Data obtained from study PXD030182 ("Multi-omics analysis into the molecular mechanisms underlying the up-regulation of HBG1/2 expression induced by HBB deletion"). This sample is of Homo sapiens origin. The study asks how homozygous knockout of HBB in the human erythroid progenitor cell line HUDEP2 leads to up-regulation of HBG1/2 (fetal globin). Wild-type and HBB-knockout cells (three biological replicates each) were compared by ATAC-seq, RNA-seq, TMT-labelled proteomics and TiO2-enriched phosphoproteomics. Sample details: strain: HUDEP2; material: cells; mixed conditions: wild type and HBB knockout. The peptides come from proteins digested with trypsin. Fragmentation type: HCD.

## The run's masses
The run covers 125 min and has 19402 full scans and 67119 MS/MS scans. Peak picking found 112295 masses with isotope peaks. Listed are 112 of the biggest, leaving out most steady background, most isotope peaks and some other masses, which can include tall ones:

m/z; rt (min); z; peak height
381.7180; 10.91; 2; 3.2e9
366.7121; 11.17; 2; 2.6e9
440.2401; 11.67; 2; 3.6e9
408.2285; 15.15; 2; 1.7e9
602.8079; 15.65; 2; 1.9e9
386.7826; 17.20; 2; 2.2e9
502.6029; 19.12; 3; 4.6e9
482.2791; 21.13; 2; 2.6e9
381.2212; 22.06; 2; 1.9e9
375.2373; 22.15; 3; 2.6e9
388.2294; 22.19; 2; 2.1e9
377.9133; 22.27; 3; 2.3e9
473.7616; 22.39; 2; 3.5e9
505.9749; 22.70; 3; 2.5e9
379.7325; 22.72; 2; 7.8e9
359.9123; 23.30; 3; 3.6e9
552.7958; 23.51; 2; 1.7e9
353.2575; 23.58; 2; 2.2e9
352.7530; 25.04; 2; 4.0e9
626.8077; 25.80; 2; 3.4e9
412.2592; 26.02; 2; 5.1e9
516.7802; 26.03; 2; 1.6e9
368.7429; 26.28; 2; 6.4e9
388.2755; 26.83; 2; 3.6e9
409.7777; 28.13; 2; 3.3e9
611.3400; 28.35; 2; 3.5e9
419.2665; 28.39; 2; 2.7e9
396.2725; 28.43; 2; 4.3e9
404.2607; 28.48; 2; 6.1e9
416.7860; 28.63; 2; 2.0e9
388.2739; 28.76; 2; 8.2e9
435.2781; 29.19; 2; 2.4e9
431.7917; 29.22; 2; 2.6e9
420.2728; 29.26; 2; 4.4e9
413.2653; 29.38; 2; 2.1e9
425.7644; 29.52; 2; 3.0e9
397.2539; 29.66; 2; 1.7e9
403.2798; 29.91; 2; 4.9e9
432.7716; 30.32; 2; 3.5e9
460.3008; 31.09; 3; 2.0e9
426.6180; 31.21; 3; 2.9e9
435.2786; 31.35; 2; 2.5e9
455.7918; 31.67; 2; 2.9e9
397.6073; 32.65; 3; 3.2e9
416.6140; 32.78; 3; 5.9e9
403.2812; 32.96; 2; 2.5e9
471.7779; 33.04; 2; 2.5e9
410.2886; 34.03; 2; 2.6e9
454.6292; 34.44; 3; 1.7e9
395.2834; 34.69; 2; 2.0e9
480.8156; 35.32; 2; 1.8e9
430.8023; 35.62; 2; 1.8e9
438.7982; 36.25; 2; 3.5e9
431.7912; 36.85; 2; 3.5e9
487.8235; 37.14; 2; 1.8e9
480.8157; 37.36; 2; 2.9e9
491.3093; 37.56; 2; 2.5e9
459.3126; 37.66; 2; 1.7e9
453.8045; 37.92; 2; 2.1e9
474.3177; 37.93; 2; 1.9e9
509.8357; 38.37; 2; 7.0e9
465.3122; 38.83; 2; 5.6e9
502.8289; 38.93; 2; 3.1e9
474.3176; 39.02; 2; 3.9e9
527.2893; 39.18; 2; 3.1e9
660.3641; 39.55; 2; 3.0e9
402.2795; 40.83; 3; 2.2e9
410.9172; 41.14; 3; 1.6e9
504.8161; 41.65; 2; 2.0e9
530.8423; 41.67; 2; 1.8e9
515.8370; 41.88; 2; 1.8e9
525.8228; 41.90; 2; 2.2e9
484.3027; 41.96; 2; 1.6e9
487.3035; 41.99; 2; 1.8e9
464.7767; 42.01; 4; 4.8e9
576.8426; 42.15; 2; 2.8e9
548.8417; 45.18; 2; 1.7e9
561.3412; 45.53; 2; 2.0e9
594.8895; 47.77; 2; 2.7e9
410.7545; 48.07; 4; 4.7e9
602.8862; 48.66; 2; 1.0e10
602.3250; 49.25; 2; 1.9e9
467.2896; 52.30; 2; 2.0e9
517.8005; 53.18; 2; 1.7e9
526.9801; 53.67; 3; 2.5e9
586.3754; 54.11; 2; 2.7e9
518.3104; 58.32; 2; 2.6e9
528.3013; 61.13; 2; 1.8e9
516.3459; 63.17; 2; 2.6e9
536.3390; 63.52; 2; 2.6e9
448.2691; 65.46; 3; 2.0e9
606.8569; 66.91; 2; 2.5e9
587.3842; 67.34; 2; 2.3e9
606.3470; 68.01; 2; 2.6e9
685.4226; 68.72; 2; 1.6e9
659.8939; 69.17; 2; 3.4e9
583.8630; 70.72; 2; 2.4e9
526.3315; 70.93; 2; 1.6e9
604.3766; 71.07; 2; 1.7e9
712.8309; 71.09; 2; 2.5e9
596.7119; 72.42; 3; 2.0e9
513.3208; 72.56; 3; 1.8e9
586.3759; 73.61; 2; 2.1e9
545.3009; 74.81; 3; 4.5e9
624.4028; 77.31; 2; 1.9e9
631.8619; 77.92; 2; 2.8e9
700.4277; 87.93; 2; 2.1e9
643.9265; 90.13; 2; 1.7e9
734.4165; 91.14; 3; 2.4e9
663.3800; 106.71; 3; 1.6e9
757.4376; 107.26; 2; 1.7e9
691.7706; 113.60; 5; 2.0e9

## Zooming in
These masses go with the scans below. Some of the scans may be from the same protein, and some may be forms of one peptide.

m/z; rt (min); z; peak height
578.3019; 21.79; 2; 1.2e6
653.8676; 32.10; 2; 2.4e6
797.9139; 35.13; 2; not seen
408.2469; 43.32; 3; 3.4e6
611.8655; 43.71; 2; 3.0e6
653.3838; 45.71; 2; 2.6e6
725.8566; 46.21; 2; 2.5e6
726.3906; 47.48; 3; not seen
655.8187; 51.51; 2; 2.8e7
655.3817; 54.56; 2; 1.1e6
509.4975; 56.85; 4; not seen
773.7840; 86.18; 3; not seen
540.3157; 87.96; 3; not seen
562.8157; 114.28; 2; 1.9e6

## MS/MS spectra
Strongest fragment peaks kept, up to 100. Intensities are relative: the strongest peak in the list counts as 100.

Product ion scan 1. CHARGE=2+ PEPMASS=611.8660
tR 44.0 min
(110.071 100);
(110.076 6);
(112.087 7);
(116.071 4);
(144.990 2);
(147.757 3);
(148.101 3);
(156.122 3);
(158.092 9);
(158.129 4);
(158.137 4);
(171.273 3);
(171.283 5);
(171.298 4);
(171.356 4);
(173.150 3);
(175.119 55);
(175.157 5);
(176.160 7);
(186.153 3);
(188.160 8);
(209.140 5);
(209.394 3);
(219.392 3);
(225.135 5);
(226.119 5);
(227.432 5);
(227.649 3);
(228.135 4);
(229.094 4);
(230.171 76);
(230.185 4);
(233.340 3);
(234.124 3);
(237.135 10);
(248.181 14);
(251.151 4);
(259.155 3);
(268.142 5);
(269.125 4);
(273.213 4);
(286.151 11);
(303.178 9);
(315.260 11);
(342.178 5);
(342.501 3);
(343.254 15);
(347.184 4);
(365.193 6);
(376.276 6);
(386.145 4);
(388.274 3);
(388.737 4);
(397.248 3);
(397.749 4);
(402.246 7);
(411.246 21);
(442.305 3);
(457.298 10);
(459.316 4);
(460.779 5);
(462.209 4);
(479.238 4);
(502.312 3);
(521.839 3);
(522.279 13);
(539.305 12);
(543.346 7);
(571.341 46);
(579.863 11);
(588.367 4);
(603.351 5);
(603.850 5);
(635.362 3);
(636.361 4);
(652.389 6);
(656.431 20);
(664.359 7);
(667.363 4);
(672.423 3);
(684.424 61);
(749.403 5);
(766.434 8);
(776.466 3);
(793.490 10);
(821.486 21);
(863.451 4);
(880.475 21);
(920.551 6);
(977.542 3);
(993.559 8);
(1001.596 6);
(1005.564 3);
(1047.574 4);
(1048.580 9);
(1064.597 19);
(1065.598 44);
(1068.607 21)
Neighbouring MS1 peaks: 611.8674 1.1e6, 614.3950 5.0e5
Ions assigned: 110.071 (imm(H)), 230.171 (cleaved tag), 684.424 (b4+), 175.119 (y1+), 571.341 (b3+), 411.246 (b5++), 880.475 (y7+), 821.486 (b5+), 656.431 (a4+), 343.254 (b1+), 522.279 (y4-NH3+), 539.305 (y4+), 315.260 (a1+), 286.151 (y2-NH3+), 237.135 (internal HV), 457.298 (b2+), 793.490 (a5+), 158.092 (y1-NH3+), 303.178 (y2+), 766.434 (y6+), 112.087 (imm(R-NH3)), 543.346 (a3+), 402.246 (y3+), 365.193 (internal NLH), 920.551 (b6+), 652.389 (y5+), 603.850 (p-NH3++ 13C), 603.351 (p-NH3++), 460.779 (b6++), 209.140 (internal HV-CO), 342.178 (internal NNL), 749.403 (y6-NH3+), 479.238 (internal NNLH), 863.451 (y7-NH3+), 228.135 (internal NL), 229.094 (internal NN), 251.151 (internal LH), 635.362 (y5-NH3+)
Candidate sequences:
- (tmt)-LNNLHVQR, probability 99%

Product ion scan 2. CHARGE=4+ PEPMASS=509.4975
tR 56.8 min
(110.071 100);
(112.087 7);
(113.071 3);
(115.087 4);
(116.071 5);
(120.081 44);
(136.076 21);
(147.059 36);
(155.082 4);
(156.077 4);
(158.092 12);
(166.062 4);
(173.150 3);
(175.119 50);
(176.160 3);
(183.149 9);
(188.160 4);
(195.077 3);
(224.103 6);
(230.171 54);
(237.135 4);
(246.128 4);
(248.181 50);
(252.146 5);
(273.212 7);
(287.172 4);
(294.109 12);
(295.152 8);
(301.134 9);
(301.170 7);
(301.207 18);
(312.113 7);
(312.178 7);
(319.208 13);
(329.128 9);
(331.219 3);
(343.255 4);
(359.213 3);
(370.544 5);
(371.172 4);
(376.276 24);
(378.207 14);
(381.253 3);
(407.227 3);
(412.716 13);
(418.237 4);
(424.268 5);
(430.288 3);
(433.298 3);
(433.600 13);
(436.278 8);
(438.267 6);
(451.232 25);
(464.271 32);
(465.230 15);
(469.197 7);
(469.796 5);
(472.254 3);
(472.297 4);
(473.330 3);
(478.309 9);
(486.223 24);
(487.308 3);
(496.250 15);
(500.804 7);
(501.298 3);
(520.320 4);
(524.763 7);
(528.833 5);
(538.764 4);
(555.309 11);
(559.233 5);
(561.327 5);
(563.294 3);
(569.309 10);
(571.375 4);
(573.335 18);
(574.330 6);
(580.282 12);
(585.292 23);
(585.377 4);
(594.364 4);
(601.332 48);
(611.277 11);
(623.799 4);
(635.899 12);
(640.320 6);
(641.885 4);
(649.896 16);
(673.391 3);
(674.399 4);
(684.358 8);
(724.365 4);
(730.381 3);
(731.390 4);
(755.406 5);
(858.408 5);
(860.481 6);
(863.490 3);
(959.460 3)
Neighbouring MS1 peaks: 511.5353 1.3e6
Ions assigned: 110.071 (imm(H)), 230.171 (cleaved tag), 175.119 (y1+), 601.332 (b3+), 120.081 (imm(F)), 464.271 (b2+), 486.223 (y3+), 585.292 (y4+), 136.076 (imm(Y)), 301.207 (b1+), 573.335 (a3+), 465.230 (b6++), 378.207 (b5++), 158.092 (y1-NH3+), 580.282 (b8-H2O++), 329.128 (internal PGC[+71.0371]), 684.358 (y5+), 295.152 (y2-NH3+), 436.278 (a2+), 301.170 (b3++), 273.212 (a1+), 312.178 (y2+), 112.087 (imm(R-NH3)), 312.113 (internal C[+71.0371]H), 469.197 (y3-NH3+), 755.406 (b5+), 858.408 (y6+), 538.764 (b7++), 155.082 (internal PG), 959.460 (y7+)
Candidate sequences:
- [+229.1629]-AYHPGC[+71.0371]FTC[+71.0371]VVC[+71.0371]HR, probability 90%

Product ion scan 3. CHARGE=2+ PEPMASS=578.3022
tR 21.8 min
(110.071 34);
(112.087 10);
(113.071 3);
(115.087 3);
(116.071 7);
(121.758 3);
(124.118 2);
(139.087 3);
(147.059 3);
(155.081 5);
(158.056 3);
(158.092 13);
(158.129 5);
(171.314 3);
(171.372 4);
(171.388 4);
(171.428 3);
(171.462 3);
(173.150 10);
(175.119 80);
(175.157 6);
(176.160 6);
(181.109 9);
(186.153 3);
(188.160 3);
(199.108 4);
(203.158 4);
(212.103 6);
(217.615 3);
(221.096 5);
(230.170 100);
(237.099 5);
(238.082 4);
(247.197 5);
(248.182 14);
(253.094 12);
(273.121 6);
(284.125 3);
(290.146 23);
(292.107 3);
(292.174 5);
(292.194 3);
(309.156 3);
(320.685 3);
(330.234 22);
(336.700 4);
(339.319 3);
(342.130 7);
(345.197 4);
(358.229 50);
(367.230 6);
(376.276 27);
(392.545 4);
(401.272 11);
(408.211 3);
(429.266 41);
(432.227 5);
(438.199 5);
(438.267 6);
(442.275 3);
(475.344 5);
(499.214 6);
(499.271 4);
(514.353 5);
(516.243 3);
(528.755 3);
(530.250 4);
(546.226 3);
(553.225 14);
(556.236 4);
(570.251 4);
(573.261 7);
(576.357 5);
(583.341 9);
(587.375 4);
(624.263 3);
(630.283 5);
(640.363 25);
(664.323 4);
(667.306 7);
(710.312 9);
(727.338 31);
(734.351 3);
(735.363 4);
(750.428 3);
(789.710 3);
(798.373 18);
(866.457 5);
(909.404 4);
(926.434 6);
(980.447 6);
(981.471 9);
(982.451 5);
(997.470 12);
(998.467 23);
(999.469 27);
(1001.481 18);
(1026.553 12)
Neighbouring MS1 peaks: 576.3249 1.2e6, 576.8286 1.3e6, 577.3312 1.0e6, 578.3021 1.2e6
Ions assigned: 230.170 (cleaved tag), 175.119 (y1+), 358.229 (b1+), 429.266 (b2+), 727.338 (y7+), 640.363 (b5+), 290.146 (y2+), 330.234 (a1+), 798.373 (y8+), 553.225 (internal PGGPED), 158.092 (y1-NH3+), 401.272 (a2+), 112.087 (imm(R-NH3)), 583.341 (b4+), 710.312 (y7-NH3+), 342.130 (internal PED), 573.261 (y5+), 273.121 (y2-NH3+), 212.103 (internal PGG), 499.214 (y4-NH3+), 438.199 (internal PGGPE), 866.457 (b7+), 630.283 (y6+), 556.236 (y5-NH3+), 516.243 (y4+), 309.156 (internal PGGP), 284.125 (internal GPE)
Candidate sequences:
- (tmt)-QAPGGPEDR, probability 99%

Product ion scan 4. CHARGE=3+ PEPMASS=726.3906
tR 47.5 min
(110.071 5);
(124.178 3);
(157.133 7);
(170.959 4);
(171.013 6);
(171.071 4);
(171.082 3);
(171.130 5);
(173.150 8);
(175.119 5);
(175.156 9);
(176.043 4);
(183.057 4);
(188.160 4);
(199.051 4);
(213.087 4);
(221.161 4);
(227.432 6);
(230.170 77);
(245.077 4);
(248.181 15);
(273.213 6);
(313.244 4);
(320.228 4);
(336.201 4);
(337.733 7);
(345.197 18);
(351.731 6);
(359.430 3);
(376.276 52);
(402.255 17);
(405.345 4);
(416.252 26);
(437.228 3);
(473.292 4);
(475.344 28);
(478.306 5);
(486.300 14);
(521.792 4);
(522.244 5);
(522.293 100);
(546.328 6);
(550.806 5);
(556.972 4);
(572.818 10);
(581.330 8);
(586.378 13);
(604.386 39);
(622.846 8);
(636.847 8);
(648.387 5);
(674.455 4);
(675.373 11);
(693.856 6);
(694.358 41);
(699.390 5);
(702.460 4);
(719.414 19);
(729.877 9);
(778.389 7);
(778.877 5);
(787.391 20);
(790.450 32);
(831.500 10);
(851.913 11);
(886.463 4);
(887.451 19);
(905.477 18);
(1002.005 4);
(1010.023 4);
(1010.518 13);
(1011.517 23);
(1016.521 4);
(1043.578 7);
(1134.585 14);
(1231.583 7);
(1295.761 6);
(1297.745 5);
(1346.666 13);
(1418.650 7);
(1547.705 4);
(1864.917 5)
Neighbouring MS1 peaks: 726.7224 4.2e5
Ions assigned: 522.293 (b5++), 230.170 (cleaved tag), 376.276 (y1+), 694.358 (b8++), 604.386 (y3+), 790.450 (y5+), 475.344 (y2+), 416.252 (b3++), 787.391 (b10++), 719.414 (y4+), 345.197 (b1+), 905.477 (y6+), 1134.585 (y8+), 1346.666 (y10+), 586.378 (y3-H2O+), 851.913 (b11++), 572.818 (b6++), 831.500 (b3+), 729.877 (b9++), 636.847 (b7++), 778.389 (b10-H2O++), 1043.578 (b5+), 351.731 (b2++), 699.390 (internal K(tmt)EPD), 778.877 (b10-NH3++), 674.455 (a2+), 702.460 (b2+), 245.077 (internal DE), 213.087 (internal PD)
Candidate sequences:
- (tmt)-DK(tmt)EPDTQDADEVK(tmt), probability 99%

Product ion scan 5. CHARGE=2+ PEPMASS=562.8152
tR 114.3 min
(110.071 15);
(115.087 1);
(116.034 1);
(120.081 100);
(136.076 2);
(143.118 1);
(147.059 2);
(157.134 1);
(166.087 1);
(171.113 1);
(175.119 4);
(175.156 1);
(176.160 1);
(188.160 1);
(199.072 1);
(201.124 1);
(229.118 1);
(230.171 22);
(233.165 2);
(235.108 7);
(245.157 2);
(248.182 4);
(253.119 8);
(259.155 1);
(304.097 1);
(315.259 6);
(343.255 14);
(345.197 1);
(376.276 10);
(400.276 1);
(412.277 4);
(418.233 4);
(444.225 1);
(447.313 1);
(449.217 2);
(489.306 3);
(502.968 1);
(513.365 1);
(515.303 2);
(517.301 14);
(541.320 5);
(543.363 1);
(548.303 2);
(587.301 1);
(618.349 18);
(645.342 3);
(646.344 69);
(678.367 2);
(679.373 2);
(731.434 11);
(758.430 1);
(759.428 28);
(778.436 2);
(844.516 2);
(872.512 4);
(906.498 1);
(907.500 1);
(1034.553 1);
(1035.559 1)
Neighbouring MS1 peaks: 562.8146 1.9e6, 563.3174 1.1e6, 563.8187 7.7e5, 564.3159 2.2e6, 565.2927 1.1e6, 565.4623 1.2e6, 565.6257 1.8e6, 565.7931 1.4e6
Ions assigned: 120.081 (imm(F)), 646.344 (b3+), 759.428 (b4+), 230.171 (cleaved tag), 618.349 (a3+), 343.255 (b1+), 517.301 (b2+), 731.434 (a4+), 253.119 (y2+), 235.108 (y2-H2O+), 315.259 (a1+), 872.512 (b5+), 489.306 (a2+), 844.516 (a5+), 304.097 (internal C[+71.0371]E)
Candidate sequences:
- [+229.1629]-IC[+71.0371]ELLFS, probability 90%

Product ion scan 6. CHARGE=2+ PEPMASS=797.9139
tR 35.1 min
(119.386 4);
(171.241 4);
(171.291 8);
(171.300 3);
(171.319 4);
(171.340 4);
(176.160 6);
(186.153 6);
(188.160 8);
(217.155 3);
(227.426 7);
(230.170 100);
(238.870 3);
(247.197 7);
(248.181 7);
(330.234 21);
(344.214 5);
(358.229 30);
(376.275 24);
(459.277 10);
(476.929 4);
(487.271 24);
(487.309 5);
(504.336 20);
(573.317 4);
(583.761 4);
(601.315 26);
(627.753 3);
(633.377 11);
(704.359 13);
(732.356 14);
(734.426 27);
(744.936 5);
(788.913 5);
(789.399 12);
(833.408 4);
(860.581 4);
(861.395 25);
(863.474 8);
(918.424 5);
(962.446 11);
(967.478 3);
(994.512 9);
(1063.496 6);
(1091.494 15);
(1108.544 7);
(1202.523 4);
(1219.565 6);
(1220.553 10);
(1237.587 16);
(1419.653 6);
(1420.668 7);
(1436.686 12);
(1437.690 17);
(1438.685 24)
Ions assigned: 230.170 (cleaved tag), 358.229 (b1+), 734.426 (y4+), 601.315 (b3+), 861.395 (b5+), 376.275 (y1+), 487.271 (b2+), 330.234 (a1+), 504.336 (y2+), 1237.587 (y8+), 1091.494 (b7+), 732.356 (b4+), 704.359 (a4+), 789.399 (p-NH3++), 962.446 (b6+), 633.377 (y3+), 1220.553 (y8-NH3+), 459.277 (a2+), 994.512 (y6+), 863.474 (y5+), 1108.544 (y7+), 1063.496 (a7+), 1219.565 (b8+), 487.309 (y2-NH3+), 788.913 (p-H2O++), 833.408 (a5+), 1202.523 (b8-NH3+), 573.317 (a3+)
Candidate sequences:
- (tmt)-QENMETEQK(tmt), probability 99%

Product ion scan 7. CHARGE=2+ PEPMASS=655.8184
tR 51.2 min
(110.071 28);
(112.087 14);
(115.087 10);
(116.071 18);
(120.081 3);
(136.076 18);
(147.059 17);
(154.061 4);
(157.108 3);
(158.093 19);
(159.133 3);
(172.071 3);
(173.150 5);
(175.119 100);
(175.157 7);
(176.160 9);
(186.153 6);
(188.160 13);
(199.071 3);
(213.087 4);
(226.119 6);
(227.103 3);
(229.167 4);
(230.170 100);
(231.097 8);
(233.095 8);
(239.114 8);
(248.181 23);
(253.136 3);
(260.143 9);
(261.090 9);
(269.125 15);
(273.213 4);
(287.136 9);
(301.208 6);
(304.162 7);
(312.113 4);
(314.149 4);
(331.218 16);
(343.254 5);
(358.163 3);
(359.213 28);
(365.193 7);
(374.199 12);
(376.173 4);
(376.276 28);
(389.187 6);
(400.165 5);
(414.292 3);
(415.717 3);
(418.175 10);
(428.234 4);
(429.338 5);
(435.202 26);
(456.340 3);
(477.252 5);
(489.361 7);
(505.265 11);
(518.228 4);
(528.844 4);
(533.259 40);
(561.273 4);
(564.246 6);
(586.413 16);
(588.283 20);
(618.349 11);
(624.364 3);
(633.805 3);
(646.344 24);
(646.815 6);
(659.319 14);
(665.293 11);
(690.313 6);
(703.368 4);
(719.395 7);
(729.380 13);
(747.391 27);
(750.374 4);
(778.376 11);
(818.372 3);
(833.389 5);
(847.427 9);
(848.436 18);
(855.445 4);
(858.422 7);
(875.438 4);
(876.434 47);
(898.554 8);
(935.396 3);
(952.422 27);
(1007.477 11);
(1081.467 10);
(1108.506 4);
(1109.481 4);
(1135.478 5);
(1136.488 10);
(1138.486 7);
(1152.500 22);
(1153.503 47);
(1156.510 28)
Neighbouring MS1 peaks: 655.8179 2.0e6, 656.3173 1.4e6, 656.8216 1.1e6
Ions assigned: 175.119 (y1+), 230.170 (cleaved tag), 876.434 (b5+), 533.259 (b2+), 359.213 (b1+), 952.422 (y7+), 747.391 (b4+), 435.202 (y3+), 646.344 (b3+), 158.093 (y1-NH3+), 848.436 (a5+), 331.218 (a1+), 112.087 (imm(R-NH3)), 729.380 (b4-H2O+), 1007.477 (b6+), 505.265 (a2+), 618.349 (a3+), 778.376 (y6+), 665.293 (y5+), 418.175 (y3-NH3+), 287.136 (y2-NH3+), 304.162 (y2+), 858.422 (b5-H2O+), 719.395 (a4+), 564.246 (y4+), 646.815 (p-H2O++), 389.187 (internal C[+71.0371]LT), 518.228 (internal C[+71.0371]LTE), 157.108 (y1-H2O+), 935.396 (y7-NH3+)
Candidate sequences:
- [+229.1629]-EC[+71.0371]LTEMER, probability 90%

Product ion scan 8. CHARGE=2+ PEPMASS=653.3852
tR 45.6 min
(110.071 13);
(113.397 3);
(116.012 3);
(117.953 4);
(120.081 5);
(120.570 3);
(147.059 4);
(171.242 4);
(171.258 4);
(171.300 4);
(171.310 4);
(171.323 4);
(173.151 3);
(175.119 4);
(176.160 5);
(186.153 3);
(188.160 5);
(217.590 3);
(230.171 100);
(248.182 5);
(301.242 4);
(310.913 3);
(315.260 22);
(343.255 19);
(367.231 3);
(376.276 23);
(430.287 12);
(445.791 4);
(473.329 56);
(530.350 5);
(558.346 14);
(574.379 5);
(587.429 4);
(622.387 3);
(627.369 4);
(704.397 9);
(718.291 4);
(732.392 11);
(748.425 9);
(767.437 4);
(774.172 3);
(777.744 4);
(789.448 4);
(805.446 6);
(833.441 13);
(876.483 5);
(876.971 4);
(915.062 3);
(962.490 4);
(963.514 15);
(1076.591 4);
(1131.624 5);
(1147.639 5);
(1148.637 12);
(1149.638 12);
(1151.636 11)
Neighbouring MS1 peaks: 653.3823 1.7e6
Ions assigned: 230.171 (cleaved tag), 473.329 (y2+), 376.276 (y1+), 315.260 (a1+), 343.255 (b1+), 963.514 (y6+), 558.346 (b3+), 833.441 (b5+), 430.287 (b2+), 732.392 (b4+), 704.397 (a4+), 748.425 (y4+), 805.446 (a5+), 574.379 (y3+), 530.350 (a3+), 876.483 (y5+)
Candidate sequences:
- [+229.1629]-ISQC[+71.0371]TPK[+229.1629], probability 90%

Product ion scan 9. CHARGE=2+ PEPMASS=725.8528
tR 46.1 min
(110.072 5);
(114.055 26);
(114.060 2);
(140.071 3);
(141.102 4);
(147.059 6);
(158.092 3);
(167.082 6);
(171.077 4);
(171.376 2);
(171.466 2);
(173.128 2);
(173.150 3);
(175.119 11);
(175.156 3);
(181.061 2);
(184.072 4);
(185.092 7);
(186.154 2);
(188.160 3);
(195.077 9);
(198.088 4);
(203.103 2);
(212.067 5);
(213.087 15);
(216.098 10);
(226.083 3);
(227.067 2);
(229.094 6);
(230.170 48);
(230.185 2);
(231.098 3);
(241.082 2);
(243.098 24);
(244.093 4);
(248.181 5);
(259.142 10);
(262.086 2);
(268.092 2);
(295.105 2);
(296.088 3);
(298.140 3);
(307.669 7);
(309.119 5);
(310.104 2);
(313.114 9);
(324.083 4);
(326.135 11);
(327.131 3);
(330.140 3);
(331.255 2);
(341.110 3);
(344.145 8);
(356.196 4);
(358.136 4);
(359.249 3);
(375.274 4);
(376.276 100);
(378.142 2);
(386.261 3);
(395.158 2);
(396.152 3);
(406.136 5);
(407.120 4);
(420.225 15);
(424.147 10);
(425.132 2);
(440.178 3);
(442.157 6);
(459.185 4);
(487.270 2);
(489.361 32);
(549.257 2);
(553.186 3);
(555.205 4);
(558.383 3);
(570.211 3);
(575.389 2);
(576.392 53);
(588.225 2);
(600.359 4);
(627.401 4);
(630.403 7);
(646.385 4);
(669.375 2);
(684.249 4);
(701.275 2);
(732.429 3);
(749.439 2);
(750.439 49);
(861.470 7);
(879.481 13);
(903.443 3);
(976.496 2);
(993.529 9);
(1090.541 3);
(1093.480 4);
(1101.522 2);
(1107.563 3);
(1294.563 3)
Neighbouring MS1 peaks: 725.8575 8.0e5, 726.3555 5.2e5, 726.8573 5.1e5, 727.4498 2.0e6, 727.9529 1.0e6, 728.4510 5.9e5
Ions assigned: 376.276 (y1+), 576.392 (y3+), 750.439 (y4+), 230.170 (cleaved tag), 489.361 (y2+), 114.055 (b1+), 243.098 (b2+), 213.087 (internal ET-H2O), 879.481 (y5+), 326.135 (b3-H2O+), 216.098 (internal TN), 993.529 (y6+), 344.145 (b3+), 861.470 (y5-H2O+), 229.094 (internal NN), 555.205 (b5-NH3+), 358.136 (internal NNE), 459.185 (internal ETNN), 198.088 (internal TN-H2O), 244.093 (internal NE), 684.249 (b6-NH3+), 330.140 (internal TNN), 732.429 (y4-H2O+), 558.383 (y3-H2O+), 226.083 (internal NE-H2O), 440.178 (b4-H2O+), 1090.541 (y7-NH3+), 359.249 (y1-NH3+), 1107.563 (y7+), 231.098 (internal ET), 976.496 (y6-NH3+), 203.103 (internal ET-CO), 262.086 (internal C[+71.0371]S), 701.275 (b6+)
Candidate sequences:
- [+42.0106]-AETNNEC[+71.0371]SIK[+229.1629], probability 90%

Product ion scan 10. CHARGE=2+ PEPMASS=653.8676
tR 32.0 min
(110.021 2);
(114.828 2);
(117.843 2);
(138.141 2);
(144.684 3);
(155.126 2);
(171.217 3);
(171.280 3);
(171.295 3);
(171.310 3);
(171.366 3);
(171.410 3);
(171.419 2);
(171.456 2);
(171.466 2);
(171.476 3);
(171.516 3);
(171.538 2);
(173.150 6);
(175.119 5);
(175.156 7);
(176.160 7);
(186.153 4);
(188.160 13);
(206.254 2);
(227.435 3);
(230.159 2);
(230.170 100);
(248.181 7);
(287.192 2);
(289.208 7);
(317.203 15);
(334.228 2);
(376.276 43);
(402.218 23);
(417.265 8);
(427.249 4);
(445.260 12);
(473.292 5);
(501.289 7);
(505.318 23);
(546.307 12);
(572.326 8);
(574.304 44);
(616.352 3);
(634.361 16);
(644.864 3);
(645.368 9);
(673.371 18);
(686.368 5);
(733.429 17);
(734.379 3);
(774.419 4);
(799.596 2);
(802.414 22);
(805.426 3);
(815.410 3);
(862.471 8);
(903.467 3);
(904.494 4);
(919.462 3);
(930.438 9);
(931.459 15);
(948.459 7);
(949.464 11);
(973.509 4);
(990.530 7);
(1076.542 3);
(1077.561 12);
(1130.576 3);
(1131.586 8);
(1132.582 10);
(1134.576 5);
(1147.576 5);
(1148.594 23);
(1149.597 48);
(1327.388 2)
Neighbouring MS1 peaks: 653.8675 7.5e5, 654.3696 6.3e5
Ions assigned: 230.170 (cleaved tag), 574.304 (b3+), 376.276 (y1+), 505.318 (y2+), 802.414 (b5+), 673.371 (b4+), 733.429 (y4+), 634.361 (y3+), 931.459 (b6+), 317.203 (b1+), 445.260 (b2+), 546.307 (a3+), 862.471 (y5+), 417.265 (a2+), 990.530 (y6+), 289.208 (a1+), 973.509 (y6-NH3+), 774.419 (a5+), 427.249 (b2-H2O+), 903.467 (a6+), 616.352 (y3-H2O+), 644.864 (p-H2O++)
Candidate sequences:
- (tmt)-SQEVEEK(tmt), probability 99%

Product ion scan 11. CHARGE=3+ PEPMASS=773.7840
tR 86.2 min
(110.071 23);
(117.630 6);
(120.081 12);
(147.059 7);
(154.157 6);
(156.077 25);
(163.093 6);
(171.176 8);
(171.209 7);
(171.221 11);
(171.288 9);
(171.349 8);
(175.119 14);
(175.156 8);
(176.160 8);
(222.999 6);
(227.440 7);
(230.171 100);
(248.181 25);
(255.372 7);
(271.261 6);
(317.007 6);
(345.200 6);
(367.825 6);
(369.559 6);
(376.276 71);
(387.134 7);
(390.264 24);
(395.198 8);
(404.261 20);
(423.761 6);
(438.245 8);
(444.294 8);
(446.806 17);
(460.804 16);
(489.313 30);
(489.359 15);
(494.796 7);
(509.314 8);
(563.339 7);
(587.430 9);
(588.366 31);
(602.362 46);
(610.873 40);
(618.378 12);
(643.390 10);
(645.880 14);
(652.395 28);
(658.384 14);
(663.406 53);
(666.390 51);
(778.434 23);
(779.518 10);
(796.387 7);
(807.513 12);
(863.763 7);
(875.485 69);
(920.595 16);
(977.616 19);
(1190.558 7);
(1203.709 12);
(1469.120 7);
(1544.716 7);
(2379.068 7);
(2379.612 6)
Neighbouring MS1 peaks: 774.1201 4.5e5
Ions assigned: 230.171 (cleaved tag), 376.276 (y1+), 875.485 (y5+), 663.406 (y3+), 666.390 (b8++), 602.362 (b7++), 489.313 (b5++), 778.434 (y4+), 404.261 (b3++), 977.616 (b5+), 920.595 (b4+), 460.804 (b4++), 489.359 (y2+), 1203.709 (b7+), 807.513 (b3+), 779.518 (a3+), 587.430 (b1+), 438.245 (y5++), 494.796 (y6++), 387.134 (internal PDC[+71.0371])
Candidate sequences:
- [+229.1629]-K[+229.1629]GYLGPEQLPDC[+71.0371]LK[+229.1629], probability 90%

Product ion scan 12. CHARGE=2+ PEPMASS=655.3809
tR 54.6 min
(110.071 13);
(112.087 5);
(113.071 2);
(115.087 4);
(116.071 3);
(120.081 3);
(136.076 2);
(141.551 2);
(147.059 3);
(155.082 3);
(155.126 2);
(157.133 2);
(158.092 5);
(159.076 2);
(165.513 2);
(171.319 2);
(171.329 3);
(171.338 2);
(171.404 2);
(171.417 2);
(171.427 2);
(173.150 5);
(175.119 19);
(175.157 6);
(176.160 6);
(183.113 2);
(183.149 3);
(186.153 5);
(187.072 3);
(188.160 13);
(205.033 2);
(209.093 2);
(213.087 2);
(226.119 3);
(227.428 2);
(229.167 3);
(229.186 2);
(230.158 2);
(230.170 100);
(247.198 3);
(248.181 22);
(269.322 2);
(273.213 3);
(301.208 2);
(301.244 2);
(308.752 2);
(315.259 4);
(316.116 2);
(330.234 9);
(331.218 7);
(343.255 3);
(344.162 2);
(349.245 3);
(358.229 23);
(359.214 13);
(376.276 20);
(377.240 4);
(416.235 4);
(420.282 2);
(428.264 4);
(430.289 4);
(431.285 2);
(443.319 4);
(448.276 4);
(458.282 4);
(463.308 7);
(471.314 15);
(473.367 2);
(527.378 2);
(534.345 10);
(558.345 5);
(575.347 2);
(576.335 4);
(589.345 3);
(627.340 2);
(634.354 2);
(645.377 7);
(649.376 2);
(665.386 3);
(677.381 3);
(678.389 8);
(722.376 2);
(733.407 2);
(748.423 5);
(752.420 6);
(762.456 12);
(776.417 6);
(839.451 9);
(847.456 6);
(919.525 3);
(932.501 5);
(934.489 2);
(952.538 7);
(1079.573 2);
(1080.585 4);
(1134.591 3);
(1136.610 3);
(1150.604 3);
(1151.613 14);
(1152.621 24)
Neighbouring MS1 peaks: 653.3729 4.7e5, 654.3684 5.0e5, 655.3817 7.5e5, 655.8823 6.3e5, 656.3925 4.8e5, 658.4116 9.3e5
Ions assigned: 230.170 (cleaved tag), 358.229 (b1+), 376.276 (y1+), 471.314 (b2+), 534.345 (y3+), 839.451 (y6+), 330.234 (a1+), 952.538 (y7+), 463.308 (y2+), 645.377 (b4+), 847.456 (b6+), 776.417 (b5+), 752.420 (y5+), 558.345 (b3+), 748.423 (a5+), 443.319 (a2+), 665.386 (y4+), 934.489 (b7+)
Candidate sequences:
- (tmt)-QLSSMASK(tmt), probability 99%

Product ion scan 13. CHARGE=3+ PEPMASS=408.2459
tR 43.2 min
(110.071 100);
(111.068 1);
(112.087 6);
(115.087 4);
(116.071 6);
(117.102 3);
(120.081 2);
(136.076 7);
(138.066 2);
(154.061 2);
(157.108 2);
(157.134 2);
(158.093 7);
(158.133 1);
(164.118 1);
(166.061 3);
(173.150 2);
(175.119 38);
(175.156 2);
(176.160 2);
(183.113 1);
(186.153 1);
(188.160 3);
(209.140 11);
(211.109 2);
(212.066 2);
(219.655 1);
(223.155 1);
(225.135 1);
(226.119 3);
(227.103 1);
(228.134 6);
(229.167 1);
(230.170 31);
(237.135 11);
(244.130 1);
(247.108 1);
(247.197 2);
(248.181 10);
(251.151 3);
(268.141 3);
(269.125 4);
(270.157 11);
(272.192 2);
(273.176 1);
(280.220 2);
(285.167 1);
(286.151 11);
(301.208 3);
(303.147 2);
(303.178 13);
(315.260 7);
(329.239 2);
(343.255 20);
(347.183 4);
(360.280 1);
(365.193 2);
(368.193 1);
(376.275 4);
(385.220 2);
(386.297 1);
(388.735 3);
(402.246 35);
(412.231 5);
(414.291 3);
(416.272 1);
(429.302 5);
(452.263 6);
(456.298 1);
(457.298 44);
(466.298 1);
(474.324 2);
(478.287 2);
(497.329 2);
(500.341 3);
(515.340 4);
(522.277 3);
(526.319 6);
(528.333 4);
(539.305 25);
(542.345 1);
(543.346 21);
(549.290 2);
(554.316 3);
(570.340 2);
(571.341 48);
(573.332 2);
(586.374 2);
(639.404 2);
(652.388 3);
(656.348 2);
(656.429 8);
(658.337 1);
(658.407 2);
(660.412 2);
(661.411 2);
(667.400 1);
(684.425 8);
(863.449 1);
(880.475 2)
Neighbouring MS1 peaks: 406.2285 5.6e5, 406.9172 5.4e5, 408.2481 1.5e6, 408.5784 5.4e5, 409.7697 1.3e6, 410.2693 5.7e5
Same neutral mass as scan 1, at another charge. Recurring here: scan 1's b3+, b4+, y1+, y2+, y3+, y4+, y5+ and y7+.
Ions assigned: 110.071 (imm(H)), 571.341 (b3+), 457.298 (b2+), 175.119 (y1+), 402.246 (y3+), 230.170 (cleaved tag), 539.305 (y4+), 543.346 (a3+), 343.255 (b1+), 303.178 (y2+), 237.135 (internal HV), 209.140 (internal HV-CO), 270.157 (y4++), 286.151 (y2-NH3+), 656.429 (a4+), 684.425 (b4+), 158.093 (y1-NH3+), 315.260 (a1+), 452.263 (b6-NH3++), 228.134 (internal NL), 112.087 (imm(R-NH3)), 429.302 (a2+), 522.277 (y4-NH3+), 554.316 (b3-NH3+), 251.151 (internal LH), 652.388 (y5+), 385.220 (y3-NH3+), 880.475 (y7+), 365.193 (internal NLH), 157.108 (y1-H2O+), 667.400 (b4-NH3+), 223.155 (internal LH-CO), 285.167 (y2-H2O+), 863.449 (y7-NH3+)
Candidate sequences:
- (tmt)-LNNLHVQR, probability 99%

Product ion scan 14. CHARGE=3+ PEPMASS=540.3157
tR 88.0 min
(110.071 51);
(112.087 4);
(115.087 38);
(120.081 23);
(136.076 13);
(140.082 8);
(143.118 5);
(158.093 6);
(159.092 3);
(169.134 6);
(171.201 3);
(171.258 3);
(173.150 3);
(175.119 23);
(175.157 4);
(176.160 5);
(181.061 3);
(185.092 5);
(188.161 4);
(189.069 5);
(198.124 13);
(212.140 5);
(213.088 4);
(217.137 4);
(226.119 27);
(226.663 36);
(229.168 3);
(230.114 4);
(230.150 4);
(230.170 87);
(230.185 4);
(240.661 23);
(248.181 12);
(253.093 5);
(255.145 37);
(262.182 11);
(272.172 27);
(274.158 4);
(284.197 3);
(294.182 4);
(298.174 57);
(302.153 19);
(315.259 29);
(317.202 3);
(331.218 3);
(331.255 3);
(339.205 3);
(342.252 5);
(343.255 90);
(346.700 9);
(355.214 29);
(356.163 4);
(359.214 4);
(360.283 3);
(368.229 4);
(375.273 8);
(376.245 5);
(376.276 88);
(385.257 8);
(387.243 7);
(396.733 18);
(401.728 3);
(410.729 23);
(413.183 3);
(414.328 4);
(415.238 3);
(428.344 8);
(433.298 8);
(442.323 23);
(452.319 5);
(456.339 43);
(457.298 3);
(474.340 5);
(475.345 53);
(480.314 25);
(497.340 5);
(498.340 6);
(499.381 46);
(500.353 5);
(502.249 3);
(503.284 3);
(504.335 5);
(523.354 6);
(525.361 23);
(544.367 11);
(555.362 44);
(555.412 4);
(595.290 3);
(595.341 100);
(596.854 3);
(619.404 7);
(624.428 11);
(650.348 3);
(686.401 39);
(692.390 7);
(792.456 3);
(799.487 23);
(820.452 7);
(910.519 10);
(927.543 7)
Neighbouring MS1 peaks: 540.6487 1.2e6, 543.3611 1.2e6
Ions assigned: 595.341 (b3+), 343.255 (b1+), 230.170 (cleaved tag), 298.174 (b3++), 110.071 (imm(H)), 555.362 (y5+), 686.401 (y6+), 255.145 (y2-NH3+), 315.259 (a1+), 226.119 (internal PQ), 272.172 (y2+), 480.314 (b2+), 240.661 (b2++), 410.729 (b5++), 175.119 (y1+), 799.487 (y7+), 302.153 (internal LMG), 198.124 (internal PQ-CO), 910.519 (y8-NH3+), 346.700 (b4++), 385.257 (y3+), 692.390 (b4+), 927.543 (y8+), 820.452 (b5+), 158.093 (y1-NH3+), 498.340 (y4+), 452.319 (a2+), 253.093 (internal HD), 185.092 (internal DP-CO), 189.069 (internal MG), 112.087 (imm(R-NH3)), 368.229 (y3-NH3+), 213.088 (internal DP), 415.238 (internal LMGI), 792.456 (a5+), 284.197 (internal GII), 401.728 (b5-H2O++), 339.205 (internal PQL)
Candidate sequences:
- (tmt)-LHDPQLMGIIPR, probability 99%

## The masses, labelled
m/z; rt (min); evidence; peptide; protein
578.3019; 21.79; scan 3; (tmt)-QAPGGPEDR; TRIP6
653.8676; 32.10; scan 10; (tmt)-SQEVEEK(tmt); KIF5A
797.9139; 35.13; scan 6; (tmt)-QENMETEQK(tmt); KIF5A
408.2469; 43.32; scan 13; (tmt)-LNNLHVQR; GID8
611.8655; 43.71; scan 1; (tmt)-LNNLHVQR; GID8
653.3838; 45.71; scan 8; [+229.1629]-ISQC[+71.0371]TPK[+229.1629]; MDH2
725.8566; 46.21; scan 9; [+42.0106]-AETNNEC[+71.0371]SIK[+229.1629]; KIF5A
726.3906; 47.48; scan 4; (tmt)-DK(tmt)EPDTQDADEVK(tmt); KIF5A
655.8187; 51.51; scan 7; [+229.1629]-EC[+71.0371]LTEMER; GID8
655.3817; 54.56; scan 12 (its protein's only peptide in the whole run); (tmt)-QLSSMASK(tmt); ABCD4 (rests on one peptide)
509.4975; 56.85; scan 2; [+229.1629]-AYHPGC[+71.0371]FTC[+71.0371]VVC[+71.0371]HR; TRIP6
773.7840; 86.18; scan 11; [+229.1629]-K[+229.1629]GYLGPEQLPDC[+71.0371]LK[+229.1629]; MDH2
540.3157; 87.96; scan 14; (tmt)-LHDPQLMGIIPR; KIF5A (or a close relative)
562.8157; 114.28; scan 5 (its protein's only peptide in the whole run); [+229.1629]-IC[+71.0371]ELLFS; PMM2 (rests on one peptide)

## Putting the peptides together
- Scans 1, 7 and 13: 2 peptides of Glucose-induced degradation protein 8 homolog (GID8, Q9NWU2). These scans cover residues 19-26 and 138-145 of its 228 residues.
- Scans 2 and 3: 2 peptides of Thyroid receptor-interacting protein 6 (TRIP6, Q15654). These scans cover residues 56-64 and 357-370 of its 476 residues.
- Scans 4, 6, 9, 10 and 14: 5 peptides of Kinesin heavy chain isoform 5A (KIF5A, Q12840). These scans cover residues 2-11, 100-111, 215-223, 502-508 and 684-696 of its 1032 residues. 1 of the peptides could also come from a close relative.
- Scans 8 and 11: 2 peptides of Malate dehydrogenase, mitochondrial (MDH2, P40926). These scans cover residues 78-91 and 209-215 of its 338 residues.